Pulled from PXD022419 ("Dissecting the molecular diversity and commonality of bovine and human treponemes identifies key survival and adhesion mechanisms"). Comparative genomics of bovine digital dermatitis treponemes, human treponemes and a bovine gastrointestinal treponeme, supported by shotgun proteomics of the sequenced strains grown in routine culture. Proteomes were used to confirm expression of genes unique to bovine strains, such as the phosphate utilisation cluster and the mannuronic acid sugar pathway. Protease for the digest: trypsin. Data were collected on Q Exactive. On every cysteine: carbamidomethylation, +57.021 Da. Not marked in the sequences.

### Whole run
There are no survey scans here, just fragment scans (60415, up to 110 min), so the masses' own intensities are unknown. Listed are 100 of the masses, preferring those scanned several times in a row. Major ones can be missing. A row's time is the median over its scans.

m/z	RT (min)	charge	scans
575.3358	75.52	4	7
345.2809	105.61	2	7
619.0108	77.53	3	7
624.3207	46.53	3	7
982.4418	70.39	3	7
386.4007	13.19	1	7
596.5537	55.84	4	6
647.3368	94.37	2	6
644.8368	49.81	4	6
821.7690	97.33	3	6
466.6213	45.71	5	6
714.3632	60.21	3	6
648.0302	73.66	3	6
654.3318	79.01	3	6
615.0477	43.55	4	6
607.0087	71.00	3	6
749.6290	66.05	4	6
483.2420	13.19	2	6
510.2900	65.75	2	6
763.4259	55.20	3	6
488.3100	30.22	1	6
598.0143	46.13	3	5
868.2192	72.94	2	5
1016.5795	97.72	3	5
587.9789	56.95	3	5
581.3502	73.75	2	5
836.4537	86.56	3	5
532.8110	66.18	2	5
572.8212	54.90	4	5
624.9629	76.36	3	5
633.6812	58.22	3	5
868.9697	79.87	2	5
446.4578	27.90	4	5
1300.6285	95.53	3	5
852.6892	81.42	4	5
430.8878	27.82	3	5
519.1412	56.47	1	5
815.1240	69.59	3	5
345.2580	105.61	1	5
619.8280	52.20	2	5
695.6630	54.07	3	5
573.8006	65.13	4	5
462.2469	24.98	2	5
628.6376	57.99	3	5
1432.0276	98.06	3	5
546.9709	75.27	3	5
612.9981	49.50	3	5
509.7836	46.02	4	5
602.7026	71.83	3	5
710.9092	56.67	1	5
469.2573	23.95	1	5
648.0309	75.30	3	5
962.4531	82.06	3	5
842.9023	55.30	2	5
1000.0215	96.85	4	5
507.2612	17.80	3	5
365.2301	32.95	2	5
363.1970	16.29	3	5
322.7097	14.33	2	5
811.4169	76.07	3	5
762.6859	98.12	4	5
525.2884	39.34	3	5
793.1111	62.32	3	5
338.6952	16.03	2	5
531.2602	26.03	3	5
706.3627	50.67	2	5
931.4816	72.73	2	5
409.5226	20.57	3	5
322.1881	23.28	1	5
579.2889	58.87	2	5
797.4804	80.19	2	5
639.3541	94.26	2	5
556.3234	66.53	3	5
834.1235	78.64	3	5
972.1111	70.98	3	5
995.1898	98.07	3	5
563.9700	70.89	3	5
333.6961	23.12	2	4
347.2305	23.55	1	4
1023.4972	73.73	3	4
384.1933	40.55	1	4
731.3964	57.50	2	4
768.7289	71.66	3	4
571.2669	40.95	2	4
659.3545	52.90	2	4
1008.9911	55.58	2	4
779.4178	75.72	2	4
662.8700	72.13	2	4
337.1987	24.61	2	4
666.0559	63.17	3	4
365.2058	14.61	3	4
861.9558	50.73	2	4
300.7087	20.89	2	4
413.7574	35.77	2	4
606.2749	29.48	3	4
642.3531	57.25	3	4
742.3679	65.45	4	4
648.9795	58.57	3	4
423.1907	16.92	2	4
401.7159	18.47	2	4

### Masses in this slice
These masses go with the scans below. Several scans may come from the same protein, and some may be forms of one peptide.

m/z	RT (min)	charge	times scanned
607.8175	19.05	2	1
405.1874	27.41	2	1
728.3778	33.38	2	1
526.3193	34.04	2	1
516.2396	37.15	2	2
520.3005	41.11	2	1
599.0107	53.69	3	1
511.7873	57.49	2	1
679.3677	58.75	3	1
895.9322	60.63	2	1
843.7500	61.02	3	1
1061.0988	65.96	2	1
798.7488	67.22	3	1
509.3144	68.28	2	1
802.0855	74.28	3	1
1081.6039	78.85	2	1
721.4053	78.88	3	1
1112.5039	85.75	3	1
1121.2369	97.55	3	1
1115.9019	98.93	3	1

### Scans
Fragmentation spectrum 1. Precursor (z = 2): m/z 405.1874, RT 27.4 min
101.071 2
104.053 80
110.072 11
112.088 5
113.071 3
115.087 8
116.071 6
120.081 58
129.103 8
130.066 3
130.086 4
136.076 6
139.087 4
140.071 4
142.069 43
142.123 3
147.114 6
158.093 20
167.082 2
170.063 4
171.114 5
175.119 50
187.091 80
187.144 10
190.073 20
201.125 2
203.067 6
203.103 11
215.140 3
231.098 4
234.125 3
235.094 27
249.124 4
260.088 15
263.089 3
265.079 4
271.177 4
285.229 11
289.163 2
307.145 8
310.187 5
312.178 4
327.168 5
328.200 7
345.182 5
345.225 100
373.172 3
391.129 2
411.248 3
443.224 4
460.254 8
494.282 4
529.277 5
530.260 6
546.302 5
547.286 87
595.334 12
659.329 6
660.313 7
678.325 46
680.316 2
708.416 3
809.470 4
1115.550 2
Fragment ions:
175.12: y1
345.23: y3
460.25: y4
547.29: y5
678.33: y6
263.09: b2
158.09: y1-NH3
271.18: y2-NH3
328.20: y3-NH3
443.22: y4-NH3
529.28: y5-H2O
530.26: y5-NH3
660.31: y6-H2O
235.09: a2
171.11: int GL
203.07: int SD
260.09: int SDG
373.17: int SDGL
391.13: int MSDG
104.05: imm M
112.09: imm R-NH3
Possible peptides:
1. MMSDGLR - firm, 99%
Protein: Cell division protein FtsZ (ftsZ, A0A0B7GQU0, Treponema phagedenis)

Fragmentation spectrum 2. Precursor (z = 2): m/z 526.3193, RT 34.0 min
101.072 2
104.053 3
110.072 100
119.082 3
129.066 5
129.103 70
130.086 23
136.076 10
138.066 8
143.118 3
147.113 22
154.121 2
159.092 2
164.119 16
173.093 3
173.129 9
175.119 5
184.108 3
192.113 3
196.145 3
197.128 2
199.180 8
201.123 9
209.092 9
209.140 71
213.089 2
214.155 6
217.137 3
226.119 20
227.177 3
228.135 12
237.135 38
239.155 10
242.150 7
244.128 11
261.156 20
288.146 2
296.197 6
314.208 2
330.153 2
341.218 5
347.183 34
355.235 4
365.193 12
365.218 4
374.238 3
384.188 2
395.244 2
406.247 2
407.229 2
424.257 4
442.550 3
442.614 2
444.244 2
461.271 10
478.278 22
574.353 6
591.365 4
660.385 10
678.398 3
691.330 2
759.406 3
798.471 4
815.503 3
Fragment ions:
147.11: y1
261.16: y2
374.24: y3
461.27: y4
574.35: y5
815.50: y7
237.14: b2
365.19: b3
478.28: b4
591.37: b5
678.40: b6
129.10: y1-H2O
130.09: y1-NH3
244.13: y2-NH3
444.24: y4-NH3
798.47: y7-NH3
347.18: b3-H2O
660.39: b6-H2O
209.14: a2
173.13: int LS-CO
199.18: int IL-CO
201.12: int LS
214.16: int QI-CO
227.18: int IL
228.14: int VQ
242.15: int QI
296.20: int ILS-H2O
314.21: int ILS
341.22: int VQI
355.24: int QIL
101.07: imm Q
110.07: imm H
Possible peptides:
1. HVQILSLNK - firm, 99%
Protein: Uncharacterized protein (TPHV1_30148, A0A0B7GUT2, Treponema phagedenis)

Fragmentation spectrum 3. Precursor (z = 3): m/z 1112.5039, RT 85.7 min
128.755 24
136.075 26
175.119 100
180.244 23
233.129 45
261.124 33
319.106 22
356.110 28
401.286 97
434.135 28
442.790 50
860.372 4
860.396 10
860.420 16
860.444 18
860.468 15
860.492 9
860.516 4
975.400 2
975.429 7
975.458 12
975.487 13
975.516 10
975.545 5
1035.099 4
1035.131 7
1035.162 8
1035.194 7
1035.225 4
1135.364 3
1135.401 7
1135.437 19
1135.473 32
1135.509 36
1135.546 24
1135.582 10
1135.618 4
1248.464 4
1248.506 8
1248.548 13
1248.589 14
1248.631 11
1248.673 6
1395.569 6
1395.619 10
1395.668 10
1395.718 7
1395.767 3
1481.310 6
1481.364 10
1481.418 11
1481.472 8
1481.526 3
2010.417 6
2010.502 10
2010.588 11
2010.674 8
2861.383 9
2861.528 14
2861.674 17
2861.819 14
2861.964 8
Fragment ions:
175.12: y1
401.29: y3
860.44: y8
975.49: y9
1135.51: y10
1248.59: y11
1395.67: y12
356.11: b3-NH3
319.11: int CGT
434.14: int CGTD
136.08: imm Y
Possible peptides:
1. QEDAVEWLPYLCGTDYFICDGSEADLIR - good, 90%
Protein: Uncharacterized protein (FUT82_00345, A0A0B7GWF0, Treponema phagedenis)

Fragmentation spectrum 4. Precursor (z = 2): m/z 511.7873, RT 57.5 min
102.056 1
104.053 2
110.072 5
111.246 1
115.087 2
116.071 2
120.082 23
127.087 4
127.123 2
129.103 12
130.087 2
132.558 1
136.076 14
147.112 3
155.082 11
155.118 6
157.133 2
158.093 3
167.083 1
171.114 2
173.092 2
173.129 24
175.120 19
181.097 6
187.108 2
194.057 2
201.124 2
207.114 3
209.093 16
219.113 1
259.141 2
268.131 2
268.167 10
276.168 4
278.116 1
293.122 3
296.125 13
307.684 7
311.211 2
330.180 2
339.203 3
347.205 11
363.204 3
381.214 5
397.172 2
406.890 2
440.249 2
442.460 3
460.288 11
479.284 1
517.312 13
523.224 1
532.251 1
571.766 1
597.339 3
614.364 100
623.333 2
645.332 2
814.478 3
Fragment ions:
175.12: y1
276.17: y2
347.21: y3
460.29: y4
517.31: y5
614.36: y6
307.68: y6 2+
814.48: y8
209.09: b2
296.13: b3
158.09: y1-NH3
259.14: y2-NH3
330.18: y3-NH3
597.34: y6-NH3
278.12: b3-H2O
181.10: a2
268.13: a3
127.09: int PG-CO
155.08: int PG
171.11: int GL
173.09: int AT
173.13: int SL-CO
201.12: int SL
268.17: int LPG
339.20: int PGLA
440.25: int PGLAT
Possible peptides:
1. (pyro)-QPSLPGLATR - firm, 99%
Protein: Cell division protein FtsZ (ftsZ, A0A0B7GQU0, Treponema phagedenis)

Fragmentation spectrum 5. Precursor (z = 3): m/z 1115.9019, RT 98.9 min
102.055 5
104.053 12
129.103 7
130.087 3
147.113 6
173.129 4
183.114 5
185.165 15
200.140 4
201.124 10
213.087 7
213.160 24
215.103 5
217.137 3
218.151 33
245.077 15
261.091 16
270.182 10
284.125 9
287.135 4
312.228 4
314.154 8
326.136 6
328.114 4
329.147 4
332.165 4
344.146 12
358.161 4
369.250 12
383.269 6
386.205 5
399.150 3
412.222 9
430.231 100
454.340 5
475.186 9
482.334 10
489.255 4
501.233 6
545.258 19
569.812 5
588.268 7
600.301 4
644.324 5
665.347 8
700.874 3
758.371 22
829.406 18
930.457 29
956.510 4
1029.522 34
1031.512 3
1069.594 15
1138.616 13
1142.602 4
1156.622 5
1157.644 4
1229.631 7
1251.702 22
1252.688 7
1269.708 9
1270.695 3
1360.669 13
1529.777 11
Fragment ions:
147.11: y1
218.15: y2
430.23: y4
545.26: y5
644.32: y6
758.37: y7
829.41: y8
930.46: y9
1029.52: y10
1142.60: y11
1229.63: y12
1360.67: y13
213.16: b2
312.23: b3
369.25: b4
482.33: b5
956.51: b10
1069.59: b11
1156.62: b12
1269.71: b13
1529.78: b15
129.10: y1-H2O
130.09: y1-NH3
200.14: y2-H2O
201.12: y2-NH3
412.22: y4-H2O
314.15: y6-NH3 2+
1138.62: b12-H2O
1251.70: b13-H2O
1252.69: b13-NH3
185.17: a2
454.34: a5
213.09: int DP
215.10: int VD
245.08: int DE
261.09: int ME
270.18: int LVG
284.13: int PDA
287.14: int TAN
326.14: int EVD-H2O
328.11: int DPD
329.15: int NVD
332.17: int SLM
344.15: int EVD
358.16: int DEI
383.27: int LVGI
386.21: int VTAN
399.15: int DPDA
475.19: int MEVD
102.06: imm E
104.05: imm M
Possible peptides:
1. VLVGISGSENLSLMEVDEIMSIVTANVDPDAK - firm, 99%
Protein: Cell division protein FtsZ (ftsZ, A0A0B7GQU0, Treponema phagedenis)

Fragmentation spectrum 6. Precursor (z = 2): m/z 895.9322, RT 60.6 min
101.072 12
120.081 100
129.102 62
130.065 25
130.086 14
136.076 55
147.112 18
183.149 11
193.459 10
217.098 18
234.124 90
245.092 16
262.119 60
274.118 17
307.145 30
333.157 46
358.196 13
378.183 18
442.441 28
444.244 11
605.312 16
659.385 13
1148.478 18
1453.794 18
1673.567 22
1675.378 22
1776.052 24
Fragment ions:
147.11: y1
307.15: y2
378.18: y3
605.31: y5
262.12: b2
333.16: b3
129.10: y1-H2O
130.09: y1-NH3
245.09: b2-NH3
234.12: a2
101.07: imm Q
120.08: imm F
136.08: imm Y
Possible peptides:
1. NFASTNFLQYNLACK - good, 90%
Protein: Uncharacterized protein (FUT82_00345, A0A0B7GWF0, Treponema phagedenis)

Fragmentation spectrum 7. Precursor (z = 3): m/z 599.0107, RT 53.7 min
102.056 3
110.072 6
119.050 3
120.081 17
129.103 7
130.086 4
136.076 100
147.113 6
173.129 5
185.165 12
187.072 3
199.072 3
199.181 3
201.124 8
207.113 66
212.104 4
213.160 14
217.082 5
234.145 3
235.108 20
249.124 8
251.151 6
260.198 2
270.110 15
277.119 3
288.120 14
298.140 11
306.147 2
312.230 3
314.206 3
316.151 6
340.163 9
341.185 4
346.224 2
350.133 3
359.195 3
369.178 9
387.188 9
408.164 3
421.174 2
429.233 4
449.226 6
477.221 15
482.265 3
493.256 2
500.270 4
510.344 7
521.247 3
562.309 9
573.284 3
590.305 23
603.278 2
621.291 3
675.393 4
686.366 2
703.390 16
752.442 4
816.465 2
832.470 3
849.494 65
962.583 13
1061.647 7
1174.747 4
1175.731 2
Fragment ions:
147.11: y1
260.20: y2
510.34: y4
752.44: y6
849.49: y7
962.58: y8
1061.65: y9
1174.75: y10
235.11: b2
306.15: b3
421.17: b4
621.29: b6
129.10: y1-H2O
130.09: y1-NH3
832.47: y7-NH3
603.28: b6-H2O
207.11: a2
173.13: int TV-CO
185.17: int VI-CO
187.07: int AD
199.07: int DT-H2O
201.12: int TV
212.10: int PN
213.16: int VI
217.08: int DT
251.15: int HL
270.11: int ADT-H2O
288.12: int ADT
298.14: int DTV-H2O
312.23: int VIV
314.21: int TVI
316.15: int DTV
340.16: int PNQ
387.19: int ADTV
429.23: int DTVI
477.22: int PNQH
493.26: int NQHL
590.31: int PNQHL
703.39: int PNQHLL
110.07: imm H
136.08: imm Y
Possible peptides:
1. AYADTVIVIPNQHLLK - firm, 99%
Protein: Cell division protein FtsZ (ftsZ, A0A0B7GQU0, Treponema phagedenis)

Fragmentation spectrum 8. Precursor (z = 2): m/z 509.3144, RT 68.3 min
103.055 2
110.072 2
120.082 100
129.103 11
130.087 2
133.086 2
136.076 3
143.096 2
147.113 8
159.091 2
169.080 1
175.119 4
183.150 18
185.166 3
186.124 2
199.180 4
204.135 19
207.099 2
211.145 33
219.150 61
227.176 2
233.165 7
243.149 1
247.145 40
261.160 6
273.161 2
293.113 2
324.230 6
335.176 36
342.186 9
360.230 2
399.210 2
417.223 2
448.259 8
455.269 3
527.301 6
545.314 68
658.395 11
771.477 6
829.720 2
Fragment ions:
147.11: y1
204.14: y2
335.18: y3
448.26: y4
545.31: y5
273.16: y5 2+
658.40: y6
771.48: y7
247.15: b2
360.23: b3
129.10: y1-H2O
130.09: y1-NH3
186.12: y2-H2O
219.15: a2
183.15: int LP-CO
199.18: int LL-CO
211.15: int LP
227.18: int LL
233.17: int FL-CO
261.16: int FL
324.23: int LLP
342.19: int PLM
399.21: int PLMG
455.27: int LPLM
120.08: imm F
Possible peptides:
1. VFLLPLMGK - firm, 99%
Protein: Uncharacterized protein (TPHV1_30148, A0A0B7GUT2, Treponema phagedenis)

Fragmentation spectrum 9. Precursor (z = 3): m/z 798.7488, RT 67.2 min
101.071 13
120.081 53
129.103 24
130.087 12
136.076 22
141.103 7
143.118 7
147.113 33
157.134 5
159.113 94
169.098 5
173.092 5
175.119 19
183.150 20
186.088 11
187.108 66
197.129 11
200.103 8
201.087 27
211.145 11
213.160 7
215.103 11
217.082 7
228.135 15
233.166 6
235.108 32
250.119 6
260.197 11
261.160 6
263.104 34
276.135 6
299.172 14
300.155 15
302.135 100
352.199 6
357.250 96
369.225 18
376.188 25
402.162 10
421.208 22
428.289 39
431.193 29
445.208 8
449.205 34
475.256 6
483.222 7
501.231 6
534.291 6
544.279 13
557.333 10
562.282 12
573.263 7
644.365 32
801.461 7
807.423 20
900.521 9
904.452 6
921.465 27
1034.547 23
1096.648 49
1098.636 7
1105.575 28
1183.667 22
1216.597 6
Fragment ions:
147.11: y1
260.20: y2
357.25: y3
428.29: y4
557.33: y5
644.37: y6
807.42: y7
921.47: y8
1034.55: y9
1105.58: y10
187.11: b2
302.14: b3
449.21: b4
562.28: b5
129.10: y1-H2O
130.09: y1-NH3
904.45: y8-NH3
169.10: b2-H2O
431.19: b4-H2O
544.28: b5-H2O
159.11: a2
421.21: a4
534.29: a5
173.09: int EA-CO
183.15: int PL-CO
186.09: int AN
200.10: int QA
201.09: int EA
211.15: int PL
213.16: int IV
215.10: int VD
217.08: int TD
228.14: int VQ
233.17: int FI-CO
235.11: int DF-CO
261.16: int FI
263.10: int DF
299.17: int VQA
376.19: int DFI
402.16: int ANTD
475.26: int VDFI
101.07: imm Q
120.08: imm F
136.08: imm Y
Possible peptides:
1. SVDFIVANTDVQALNYSEAPLK - firm, 99%
Protein: Cell division protein FtsZ (ftsZ, A0A0B7GQU0, Treponema phagedenis)

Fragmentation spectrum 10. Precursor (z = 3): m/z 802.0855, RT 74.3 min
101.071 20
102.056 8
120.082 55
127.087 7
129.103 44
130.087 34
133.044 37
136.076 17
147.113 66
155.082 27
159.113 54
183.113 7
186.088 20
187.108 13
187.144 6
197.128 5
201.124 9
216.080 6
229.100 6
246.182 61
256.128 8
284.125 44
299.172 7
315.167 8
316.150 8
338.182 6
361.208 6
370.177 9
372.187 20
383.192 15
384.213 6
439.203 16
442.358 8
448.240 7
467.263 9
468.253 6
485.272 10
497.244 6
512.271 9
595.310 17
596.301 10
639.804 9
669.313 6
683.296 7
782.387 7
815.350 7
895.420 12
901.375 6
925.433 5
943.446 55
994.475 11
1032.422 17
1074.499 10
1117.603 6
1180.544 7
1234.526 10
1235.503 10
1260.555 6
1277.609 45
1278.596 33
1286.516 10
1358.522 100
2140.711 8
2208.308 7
Fragment ions:
147.11: y1
246.18: y2
361.21: y3
448.24: y4
595.31: y5
895.42: y8
994.48: y9
1180.54: y11
1277.61: y12
187.11: b2
315.17: b3
372.19: b4
485.27: b5
129.10: y1-H2O
130.09: y1-NH3
439.20: y8-H2O 2+
467.26: b5-H2O
159.11: a2
127.09: int PG-CO
155.08: int PG
183.11: int IS-H2O
186.09: int QG
201.12: int IS
284.13: int PGE
299.17: int QGI
316.15: int ISD
383.19: int PGEV
101.07: imm Q
102.06: imm E
120.08: imm F
Possible peptides:
1. SVQGISDLITIPGEVNADFSDVK - firm, 99%
Protein: Cell division protein FtsZ (ftsZ, A0A0B7GQU0, Treponema phagedenis)

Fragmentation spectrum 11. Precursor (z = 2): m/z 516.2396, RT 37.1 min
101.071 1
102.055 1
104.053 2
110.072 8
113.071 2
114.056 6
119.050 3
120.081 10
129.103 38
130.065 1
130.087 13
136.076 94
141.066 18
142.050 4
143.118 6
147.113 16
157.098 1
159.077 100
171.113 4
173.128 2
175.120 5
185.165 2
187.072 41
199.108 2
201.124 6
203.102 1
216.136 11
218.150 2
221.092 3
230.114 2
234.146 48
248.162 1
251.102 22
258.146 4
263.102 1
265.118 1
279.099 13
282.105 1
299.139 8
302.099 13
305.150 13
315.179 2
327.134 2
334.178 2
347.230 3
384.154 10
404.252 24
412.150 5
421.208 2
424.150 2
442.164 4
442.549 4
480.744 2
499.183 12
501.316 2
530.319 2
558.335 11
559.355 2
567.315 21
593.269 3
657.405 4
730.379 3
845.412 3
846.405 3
Fragment ions:
147.11: y1
234.15: y2
347.23: y3
404.25: y4
567.32: y5
730.38: y6
845.41: y7
187.07: b2
302.10: b3
129.10: y1-H2O
130.09: y1-NH3
216.14: y2-H2O
159.08: a2
143.12: int GI-CO
171.11: int GI
173.13: int IS-CO
201.12: int IS
221.09: int YG
251.10: int DY-CO
258.15: int GIS
279.10: int DY
299.14: int YY-CO
327.13: int YY
334.18: int YGI
384.15: int YYG
421.21: int YGIS
442.16: int DYY
499.18: int DYYG
136.08: imm Y
Possible peptides:
1. DADYYGISK - firm, 99%
Protein: Uncharacterized protein (TPHV1_30148, A0A0B7GUT2, Treponema phagedenis)

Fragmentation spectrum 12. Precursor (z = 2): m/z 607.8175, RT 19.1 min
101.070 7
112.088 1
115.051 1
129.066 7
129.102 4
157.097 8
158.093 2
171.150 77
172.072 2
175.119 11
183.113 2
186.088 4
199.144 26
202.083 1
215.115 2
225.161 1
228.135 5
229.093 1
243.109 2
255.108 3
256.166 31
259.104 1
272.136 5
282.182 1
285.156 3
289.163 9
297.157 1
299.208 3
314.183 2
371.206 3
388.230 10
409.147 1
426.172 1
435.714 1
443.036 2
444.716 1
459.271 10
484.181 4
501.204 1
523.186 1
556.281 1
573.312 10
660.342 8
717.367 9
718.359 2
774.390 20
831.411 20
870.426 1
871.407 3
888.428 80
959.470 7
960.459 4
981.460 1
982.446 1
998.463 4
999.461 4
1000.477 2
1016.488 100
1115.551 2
Fragment ions:
175.12: y1
289.16: y2
388.23: y3
459.27: y4
573.31: y5
660.34: y6
717.37: y7
774.39: y8
831.41: y9
888.43: y10
444.72: y10 2+
959.47: y11
1016.49: y12
1115.55: y13
199.14: b2
256.17: b3
158.09: y1-NH3
272.14: y2-NH3
371.21: y3-NH3
556.28: y5-NH3
870.43: y10-H2O
871.41: y10-NH3
435.71: y10-H2O 2+
999.46: y12-NH3
171.15: a2
101.07: int GA-CO
115.05: int GG
129.07: int GA
129.10: int VG-CO
157.10: int VG
172.07: int GGG
186.09: int NA
202.08: int SN
228.14: int VGA
229.09: int GGGG
243.11: int GAGG
259.10: int GSN
285.16: int NAV
112.09: imm R-NH3
Possible peptides:
1. VVGAGGGGSNAVNR - firm, 99%
Protein: Cell division protein FtsZ (ftsZ, A0A0B7GQU0, Treponema phagedenis)

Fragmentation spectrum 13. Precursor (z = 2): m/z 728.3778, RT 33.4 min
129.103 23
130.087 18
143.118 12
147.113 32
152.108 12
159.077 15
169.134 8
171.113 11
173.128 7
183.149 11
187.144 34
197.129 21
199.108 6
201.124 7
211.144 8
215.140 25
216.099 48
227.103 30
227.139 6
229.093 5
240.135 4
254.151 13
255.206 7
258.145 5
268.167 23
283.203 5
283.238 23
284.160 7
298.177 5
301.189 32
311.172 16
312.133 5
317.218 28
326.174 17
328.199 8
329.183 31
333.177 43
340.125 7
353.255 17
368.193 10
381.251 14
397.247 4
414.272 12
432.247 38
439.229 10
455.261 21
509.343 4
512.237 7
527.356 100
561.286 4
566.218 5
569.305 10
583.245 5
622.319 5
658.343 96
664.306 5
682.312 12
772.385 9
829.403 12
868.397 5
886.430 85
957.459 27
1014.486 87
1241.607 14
Fragment ions:
147.11: y1
333.18: y3
432.25: y4
561.29: y5
658.34: y6
772.39: y7
829.40: y8
886.43: y9
957.46: y10
1014.49: y11
1241.61: y14
215.14: b2
329.18: b4
129.10: y1-H2O
130.09: y1-NH3
258.15: y2-H2O
197.13: b2-H2O
254.15: b3-H2O
311.17: b4-H2O
187.14: a2
301.19: a4
143.12: int GL-CO
159.08: int TG
171.11: int GL
199.11: int PE-CO
216.10: int TGG
227.10: int PE
229.09: int GGN
326.17: int PEV
512.24: int PEVGE
Possible peptides:
1. LTGGLGAGGNPEVGEK - firm, 99%
Protein: Cell division protein FtsZ (ftsZ, A0A0B7GQU0, Treponema phagedenis)

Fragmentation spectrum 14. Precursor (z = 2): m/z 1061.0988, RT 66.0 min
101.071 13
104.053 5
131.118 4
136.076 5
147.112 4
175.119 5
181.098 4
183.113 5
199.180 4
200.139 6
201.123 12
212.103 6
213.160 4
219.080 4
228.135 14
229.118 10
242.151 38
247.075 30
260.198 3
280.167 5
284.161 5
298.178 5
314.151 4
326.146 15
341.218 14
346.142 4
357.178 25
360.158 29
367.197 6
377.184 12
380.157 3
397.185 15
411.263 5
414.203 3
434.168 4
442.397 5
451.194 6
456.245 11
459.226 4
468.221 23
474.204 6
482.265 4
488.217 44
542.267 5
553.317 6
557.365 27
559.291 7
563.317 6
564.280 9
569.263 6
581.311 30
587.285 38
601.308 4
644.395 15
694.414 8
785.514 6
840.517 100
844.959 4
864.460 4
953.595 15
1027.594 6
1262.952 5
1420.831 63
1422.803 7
Fragment ions:
147.11: y1
260.20: y2
557.37: y5
644.40: y6
840.52: y8
953.60: y9
1420.83: y14
247.08: b2
360.16: b3
488.22: b4
587.29: b5
219.08: a2
559.29: a5
183.11: int TV-H2O
200.14: int QV-CO
201.12: int TV
212.10: int PN
213.16: int VI
228.14: int QV
229.12: int DI
242.15: int IQ
280.17: int PTV-H2O
284.16: int PVS
298.18: int PTV
326.15: int PNN
341.22: int IQV
357.18: int DIQ
397.19: int PNNA
411.26: int PTVI
456.25: int DIQV
468.22: int PNNAA
101.07: imm Q
104.05: imm M
Possible peptides:
1. MDIQVIPNNAALPVSPTVIK at M+1 - firm, 99%
Protein: Cell division protein FtsZ (ftsZ, A0A0B7GQU0, Treponema phagedenis)

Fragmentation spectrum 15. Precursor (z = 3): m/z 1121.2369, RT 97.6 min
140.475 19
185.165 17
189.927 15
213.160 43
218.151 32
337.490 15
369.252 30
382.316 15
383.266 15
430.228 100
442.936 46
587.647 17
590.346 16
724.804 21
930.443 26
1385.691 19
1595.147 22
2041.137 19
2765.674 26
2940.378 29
Fragment ions:
218.15: y2
430.23: y4
930.44: y9
213.16: b2
369.25: b4
185.17: a2
383.27: int LVGI
Possible peptides:
1. VLVGISGSENLSLMEVDEIM(ox)SIVTANVDPDAK - tentative, 40%
2. VLVGISGSENLSLM(ox)EVDEIMSIVTANVDPDAK - speculative, 20%
3. other - tentative, 40%
Protein: Cell division protein FtsZ (ftsZ, A0A0B7GQU0, Treponema phagedenis), if the peptide is right

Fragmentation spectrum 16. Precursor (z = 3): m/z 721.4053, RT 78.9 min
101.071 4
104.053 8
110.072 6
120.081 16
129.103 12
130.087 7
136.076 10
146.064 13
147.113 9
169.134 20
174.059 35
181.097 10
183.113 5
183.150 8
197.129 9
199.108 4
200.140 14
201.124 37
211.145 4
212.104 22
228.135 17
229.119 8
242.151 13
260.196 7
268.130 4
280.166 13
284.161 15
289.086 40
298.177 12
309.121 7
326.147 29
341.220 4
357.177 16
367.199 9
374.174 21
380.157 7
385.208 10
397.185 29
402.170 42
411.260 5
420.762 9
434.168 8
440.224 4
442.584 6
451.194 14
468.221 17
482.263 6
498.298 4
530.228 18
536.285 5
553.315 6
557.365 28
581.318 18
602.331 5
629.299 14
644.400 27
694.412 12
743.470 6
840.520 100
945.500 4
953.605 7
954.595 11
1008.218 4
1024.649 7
Fragment ions:
147.11: y1
260.20: y2
557.37: y5
644.40: y6
743.47: y7
840.52: y8
420.76: y8 2+
953.61: y9
1024.65: y10
174.06: b1
289.09: b2
402.17: b3
530.23: b4
629.30: b5
129.10: y1-H2O
130.09: y1-NH3
146.06: a1
374.17: a3
169.13: int PV-CO
181.10: int PT-H2O
183.11: int TV-H2O
183.15: int IP-CO
197.13: int PV
199.11: int PT
200.14: int QV-CO
201.12: int TV
211.15: int IP
212.10: int PN
228.14: int QV
229.12: int DI
242.15: int IQ
280.17: int PTV-H2O
284.16: int PVS
298.18: int PTV
326.15: int PNN
341.22: int IQV
357.18: int DIQ
385.21: int VSPT
397.19: int PNNA
411.26: int PTVI
468.22: int PNNAA
482.26: int PVSPT
101.07: imm Q
104.05: imm M
Possible peptides:
1. (ac)-MDIQVIPNNAALPVSPTVIK - firm, 99%
Protein: Cell division protein FtsZ (ftsZ, A0A0B7GQU0, Treponema phagedenis)

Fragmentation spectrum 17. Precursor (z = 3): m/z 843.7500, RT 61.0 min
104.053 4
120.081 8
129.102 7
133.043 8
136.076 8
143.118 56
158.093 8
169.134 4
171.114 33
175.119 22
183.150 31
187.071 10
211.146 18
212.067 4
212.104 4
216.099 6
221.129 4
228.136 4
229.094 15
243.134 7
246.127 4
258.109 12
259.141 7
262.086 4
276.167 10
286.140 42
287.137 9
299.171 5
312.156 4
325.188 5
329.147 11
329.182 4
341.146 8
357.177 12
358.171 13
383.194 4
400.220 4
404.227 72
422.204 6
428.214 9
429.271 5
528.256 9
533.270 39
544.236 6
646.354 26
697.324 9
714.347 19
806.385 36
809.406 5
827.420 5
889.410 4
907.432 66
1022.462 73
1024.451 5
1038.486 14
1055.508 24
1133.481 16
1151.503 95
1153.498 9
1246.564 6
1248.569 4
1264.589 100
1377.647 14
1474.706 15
Fragment ions:
175.12: y1
276.17: y2
404.23: y4
533.27: y5
646.35: y6
806.39: y7
907.43: y8
1022.46: y9
1151.50: y10
1264.59: y11
1474.71: y13
171.11: b2
286.14: b3
357.18: b4
428.21: b5
714.35: b8
827.42: b9
1055.51: b11
158.09: y1-NH3
259.14: y2-NH3
889.41: y8-H2O
1133.48: y10-H2O
1246.56: y11-H2O
697.32: b8-NH3
809.41: b9-H2O
1038.49: b11-NH3
143.12: a2
329.18: a4
400.22: a5
183.15: int PL-CO
187.07: int DA
211.15: int PL
212.10: int NP
216.10: int TN
228.14: int IN
229.09: int NN
243.13: int LE
258.11: int DAA
262.09: int TC
287.14: int ATN
299.17: int NAI
325.19: int NPL
358.17: int AATN
133.04: imm C(cam)
Possible peptides:
1. AVDAATNAINNPLLEDTCIEGATR - firm, 99%
Protein: Cell division protein FtsZ (ftsZ, A0A0B7GQU0, Treponema phagedenis)

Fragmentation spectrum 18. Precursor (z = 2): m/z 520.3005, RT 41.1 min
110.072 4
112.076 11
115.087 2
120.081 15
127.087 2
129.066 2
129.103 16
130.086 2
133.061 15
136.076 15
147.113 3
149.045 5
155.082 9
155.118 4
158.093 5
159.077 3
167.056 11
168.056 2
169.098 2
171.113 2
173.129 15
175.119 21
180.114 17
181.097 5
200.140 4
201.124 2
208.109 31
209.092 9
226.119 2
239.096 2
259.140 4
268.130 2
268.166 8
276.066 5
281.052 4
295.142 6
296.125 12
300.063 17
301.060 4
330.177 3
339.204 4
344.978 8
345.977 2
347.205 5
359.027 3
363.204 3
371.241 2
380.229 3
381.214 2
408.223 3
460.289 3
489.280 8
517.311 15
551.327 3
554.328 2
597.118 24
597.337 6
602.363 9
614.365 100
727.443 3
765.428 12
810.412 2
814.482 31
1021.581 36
Compared with scan 4, this peptide measures about 17.03 Da heavier. Shared peaks include that scan's y1, y3, y4, y5, y6 and y8. Shifted by that mass: that scan's b2 to 226.12.
Fragment ions:
175.12: y1
347.21: y3
460.29: y4
517.31: y5
614.37: y6
727.44: y7
814.48: y8
226.12: b2
158.09: y1-NH3
259.14: y2-NH3
330.18: y3-NH3
597.34: y6-NH3
208.11: b2-H2O
209.09: b2-NH3
295.14: b3-H2O
296.13: b3-NH3
408.22: b4-H2O
127.09: int PG-CO
155.08: int PG
171.11: int GL
173.13: int SL-CO
201.12: int SL
268.17: int LPG
339.20: int PGLA
Possible peptides:
1. QPSLPGLATR - firm, 99%
Protein: Cell division protein FtsZ (ftsZ, A0A0B7GQU0, Treponema phagedenis)

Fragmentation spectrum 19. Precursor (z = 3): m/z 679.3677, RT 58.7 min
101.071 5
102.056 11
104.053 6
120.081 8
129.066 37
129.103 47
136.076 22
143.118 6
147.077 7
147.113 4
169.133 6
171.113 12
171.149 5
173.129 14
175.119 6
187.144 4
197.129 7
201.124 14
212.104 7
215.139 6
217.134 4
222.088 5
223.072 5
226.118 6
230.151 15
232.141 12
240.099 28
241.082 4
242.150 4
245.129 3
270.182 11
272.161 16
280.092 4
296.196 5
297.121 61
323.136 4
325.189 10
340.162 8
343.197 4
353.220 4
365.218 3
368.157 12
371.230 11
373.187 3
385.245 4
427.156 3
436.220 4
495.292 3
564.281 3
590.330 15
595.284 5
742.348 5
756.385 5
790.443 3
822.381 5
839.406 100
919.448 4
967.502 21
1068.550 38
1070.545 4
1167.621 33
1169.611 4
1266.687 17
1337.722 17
Fragment ions:
175.12: y1
232.14: y2
595.28: y5
742.35: y6
839.41: y7
967.50: y8
1068.55: y9
1167.62: y10
1266.69: y11
1337.72: y12
822.38: y7-NH3
240.10: b2-H2O
241.08: b2-NH3
297.12: b3-H2O
368.16: b4-H2O
102.06: a1
129.07: int GA
143.12: int VA-CO
171.11: int VA
173.13: int TV-CO
187.14: int LT-CO
197.13: int LT-H2O
201.12: int TV
215.14: int LT
217.13: int PF-CO
230.15: int TK
242.15: int GAL
245.13: int PF
270.18: int VAV
272.16: int TVA
343.20: int GALT
371.23: int TVAV
385.25: int ALTV
101.07: imm Q
120.08: imm F
Possible peptides:
1. EQGALTVAVVTKPFSFEGR - firm, 99%
Protein: Cell division protein FtsZ (ftsZ, A0A0B7GQU0, Treponema phagedenis)

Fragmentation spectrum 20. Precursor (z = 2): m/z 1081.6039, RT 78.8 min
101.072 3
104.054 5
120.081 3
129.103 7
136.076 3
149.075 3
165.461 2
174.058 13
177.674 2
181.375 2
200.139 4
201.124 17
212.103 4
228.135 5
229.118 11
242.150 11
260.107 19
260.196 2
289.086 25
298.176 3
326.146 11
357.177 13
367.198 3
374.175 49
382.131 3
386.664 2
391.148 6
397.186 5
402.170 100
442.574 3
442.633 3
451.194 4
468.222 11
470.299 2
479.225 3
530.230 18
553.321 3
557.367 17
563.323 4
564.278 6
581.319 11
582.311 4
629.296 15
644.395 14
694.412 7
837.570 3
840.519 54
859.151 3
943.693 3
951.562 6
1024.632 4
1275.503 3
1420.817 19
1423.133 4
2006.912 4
The same neutral mass as scan 16, in a different charge state and at about the same time. Recurring here: scan 16's b3, b4, b5, y2, y5, y6, y8 and y10.
Fragment ions:
260.20: y2
557.37: y5
644.40: y6
840.52: y8
1024.63: y10
1420.82: y14
174.06: b1
289.09: b2
402.17: b3
530.23: b4
629.30: b5
129.10: y1-H2O
374.18: a3
200.14: int QV-CO
201.12: int TV
212.10: int PN
228.14: int QV
229.12: int DI
242.15: int IQ
298.18: int PTV
326.15: int PNN
357.18: int DIQ
397.19: int PNNA
468.22: int PNNAA
101.07: imm Q
104.05: imm M
Possible peptides:
1. (ac)-MDIQVIPNNAALPVSPTVIK - firm, 99%
Protein: Cell division protein FtsZ (ftsZ, A0A0B7GQU0, Treponema phagedenis)

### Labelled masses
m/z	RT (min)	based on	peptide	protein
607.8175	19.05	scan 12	VVGAGGGGSNAVNR	ftsZ
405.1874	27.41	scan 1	MMSDGLR	ftsZ
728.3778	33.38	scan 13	LTGGLGAGGNPEVGEK	ftsZ
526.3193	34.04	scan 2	HVQILSLNK	Uncharacterized protein (A0A0B7GUT2)
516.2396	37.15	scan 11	DADYYGISK	Uncharacterized protein (A0A0B7GUT2)
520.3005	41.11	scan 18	QPSLPGLATR	ftsZ
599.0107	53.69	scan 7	AYADTVIVIPNQHLLK	ftsZ
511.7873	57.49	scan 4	(pyro)-QPSLPGLATR	ftsZ
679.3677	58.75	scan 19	EQGALTVAVVTKPFSFEGR	ftsZ
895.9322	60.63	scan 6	NFASTNFLQYNLACK	Uncharacterized protein (A0A0B7GWF0)
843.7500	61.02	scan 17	AVDAATNAINNPLLEDTCIEGATR	ftsZ
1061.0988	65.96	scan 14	MDIQVIPNNAALPVSPTVIK at M+1	ftsZ
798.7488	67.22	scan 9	SVDFIVANTDVQALNYSEAPLK	ftsZ
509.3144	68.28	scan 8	VFLLPLMGK	Uncharacterized protein (A0A0B7GUT2)
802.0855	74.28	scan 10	SVQGISDLITIPGEVNADFSDVK	ftsZ
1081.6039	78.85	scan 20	(ac)-MDIQVIPNNAALPVSPTVIK	ftsZ
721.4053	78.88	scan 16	(ac)-MDIQVIPNNAALPVSPTVIK	ftsZ
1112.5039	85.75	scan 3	QEDAVEWLPYLCGTDYFICDGSEADLIR	Uncharacterized protein (A0A0B7GWF0)
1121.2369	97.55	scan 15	VLVGISGSENLSLMEVDEIM(ox)SIVTANVDPDAK (only a guess)	ftsZ, if the peptide is right
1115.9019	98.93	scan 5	VLVGISGSENLSLMEVDEIMSIVTANVDPDAK	ftsZ

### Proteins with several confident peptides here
- Scans 1, 4, 5, 7, 9, 10, 12, 13, 14, 16, 17, 18, 19 and 20: 11 peptides of Cell division protein FtsZ (ftsZ, A0A0B7GQU0, Treponema phagedenis). These scans cover residues 1-63, 70-85, 128-146, 161-176, 198-220, 242-297 and 366-375 of its 418 residues. Scan 15 may belong here too.
- Scans 2, 8 and 11: 3 peptides of Uncharacterized protein (TPHV1_30148, A0A0B7GUT2, Treponema phagedenis). These scans cover residues 57-65, 88-96 and 125-133 of its 149 residues.
- Scans 3 and 6: 2 peptides of Uncharacterized protein (FUT82_00345, A0A0B7GWF0, Treponema phagedenis). These scans cover residues 10-24 and 167-194 of its 232 residues.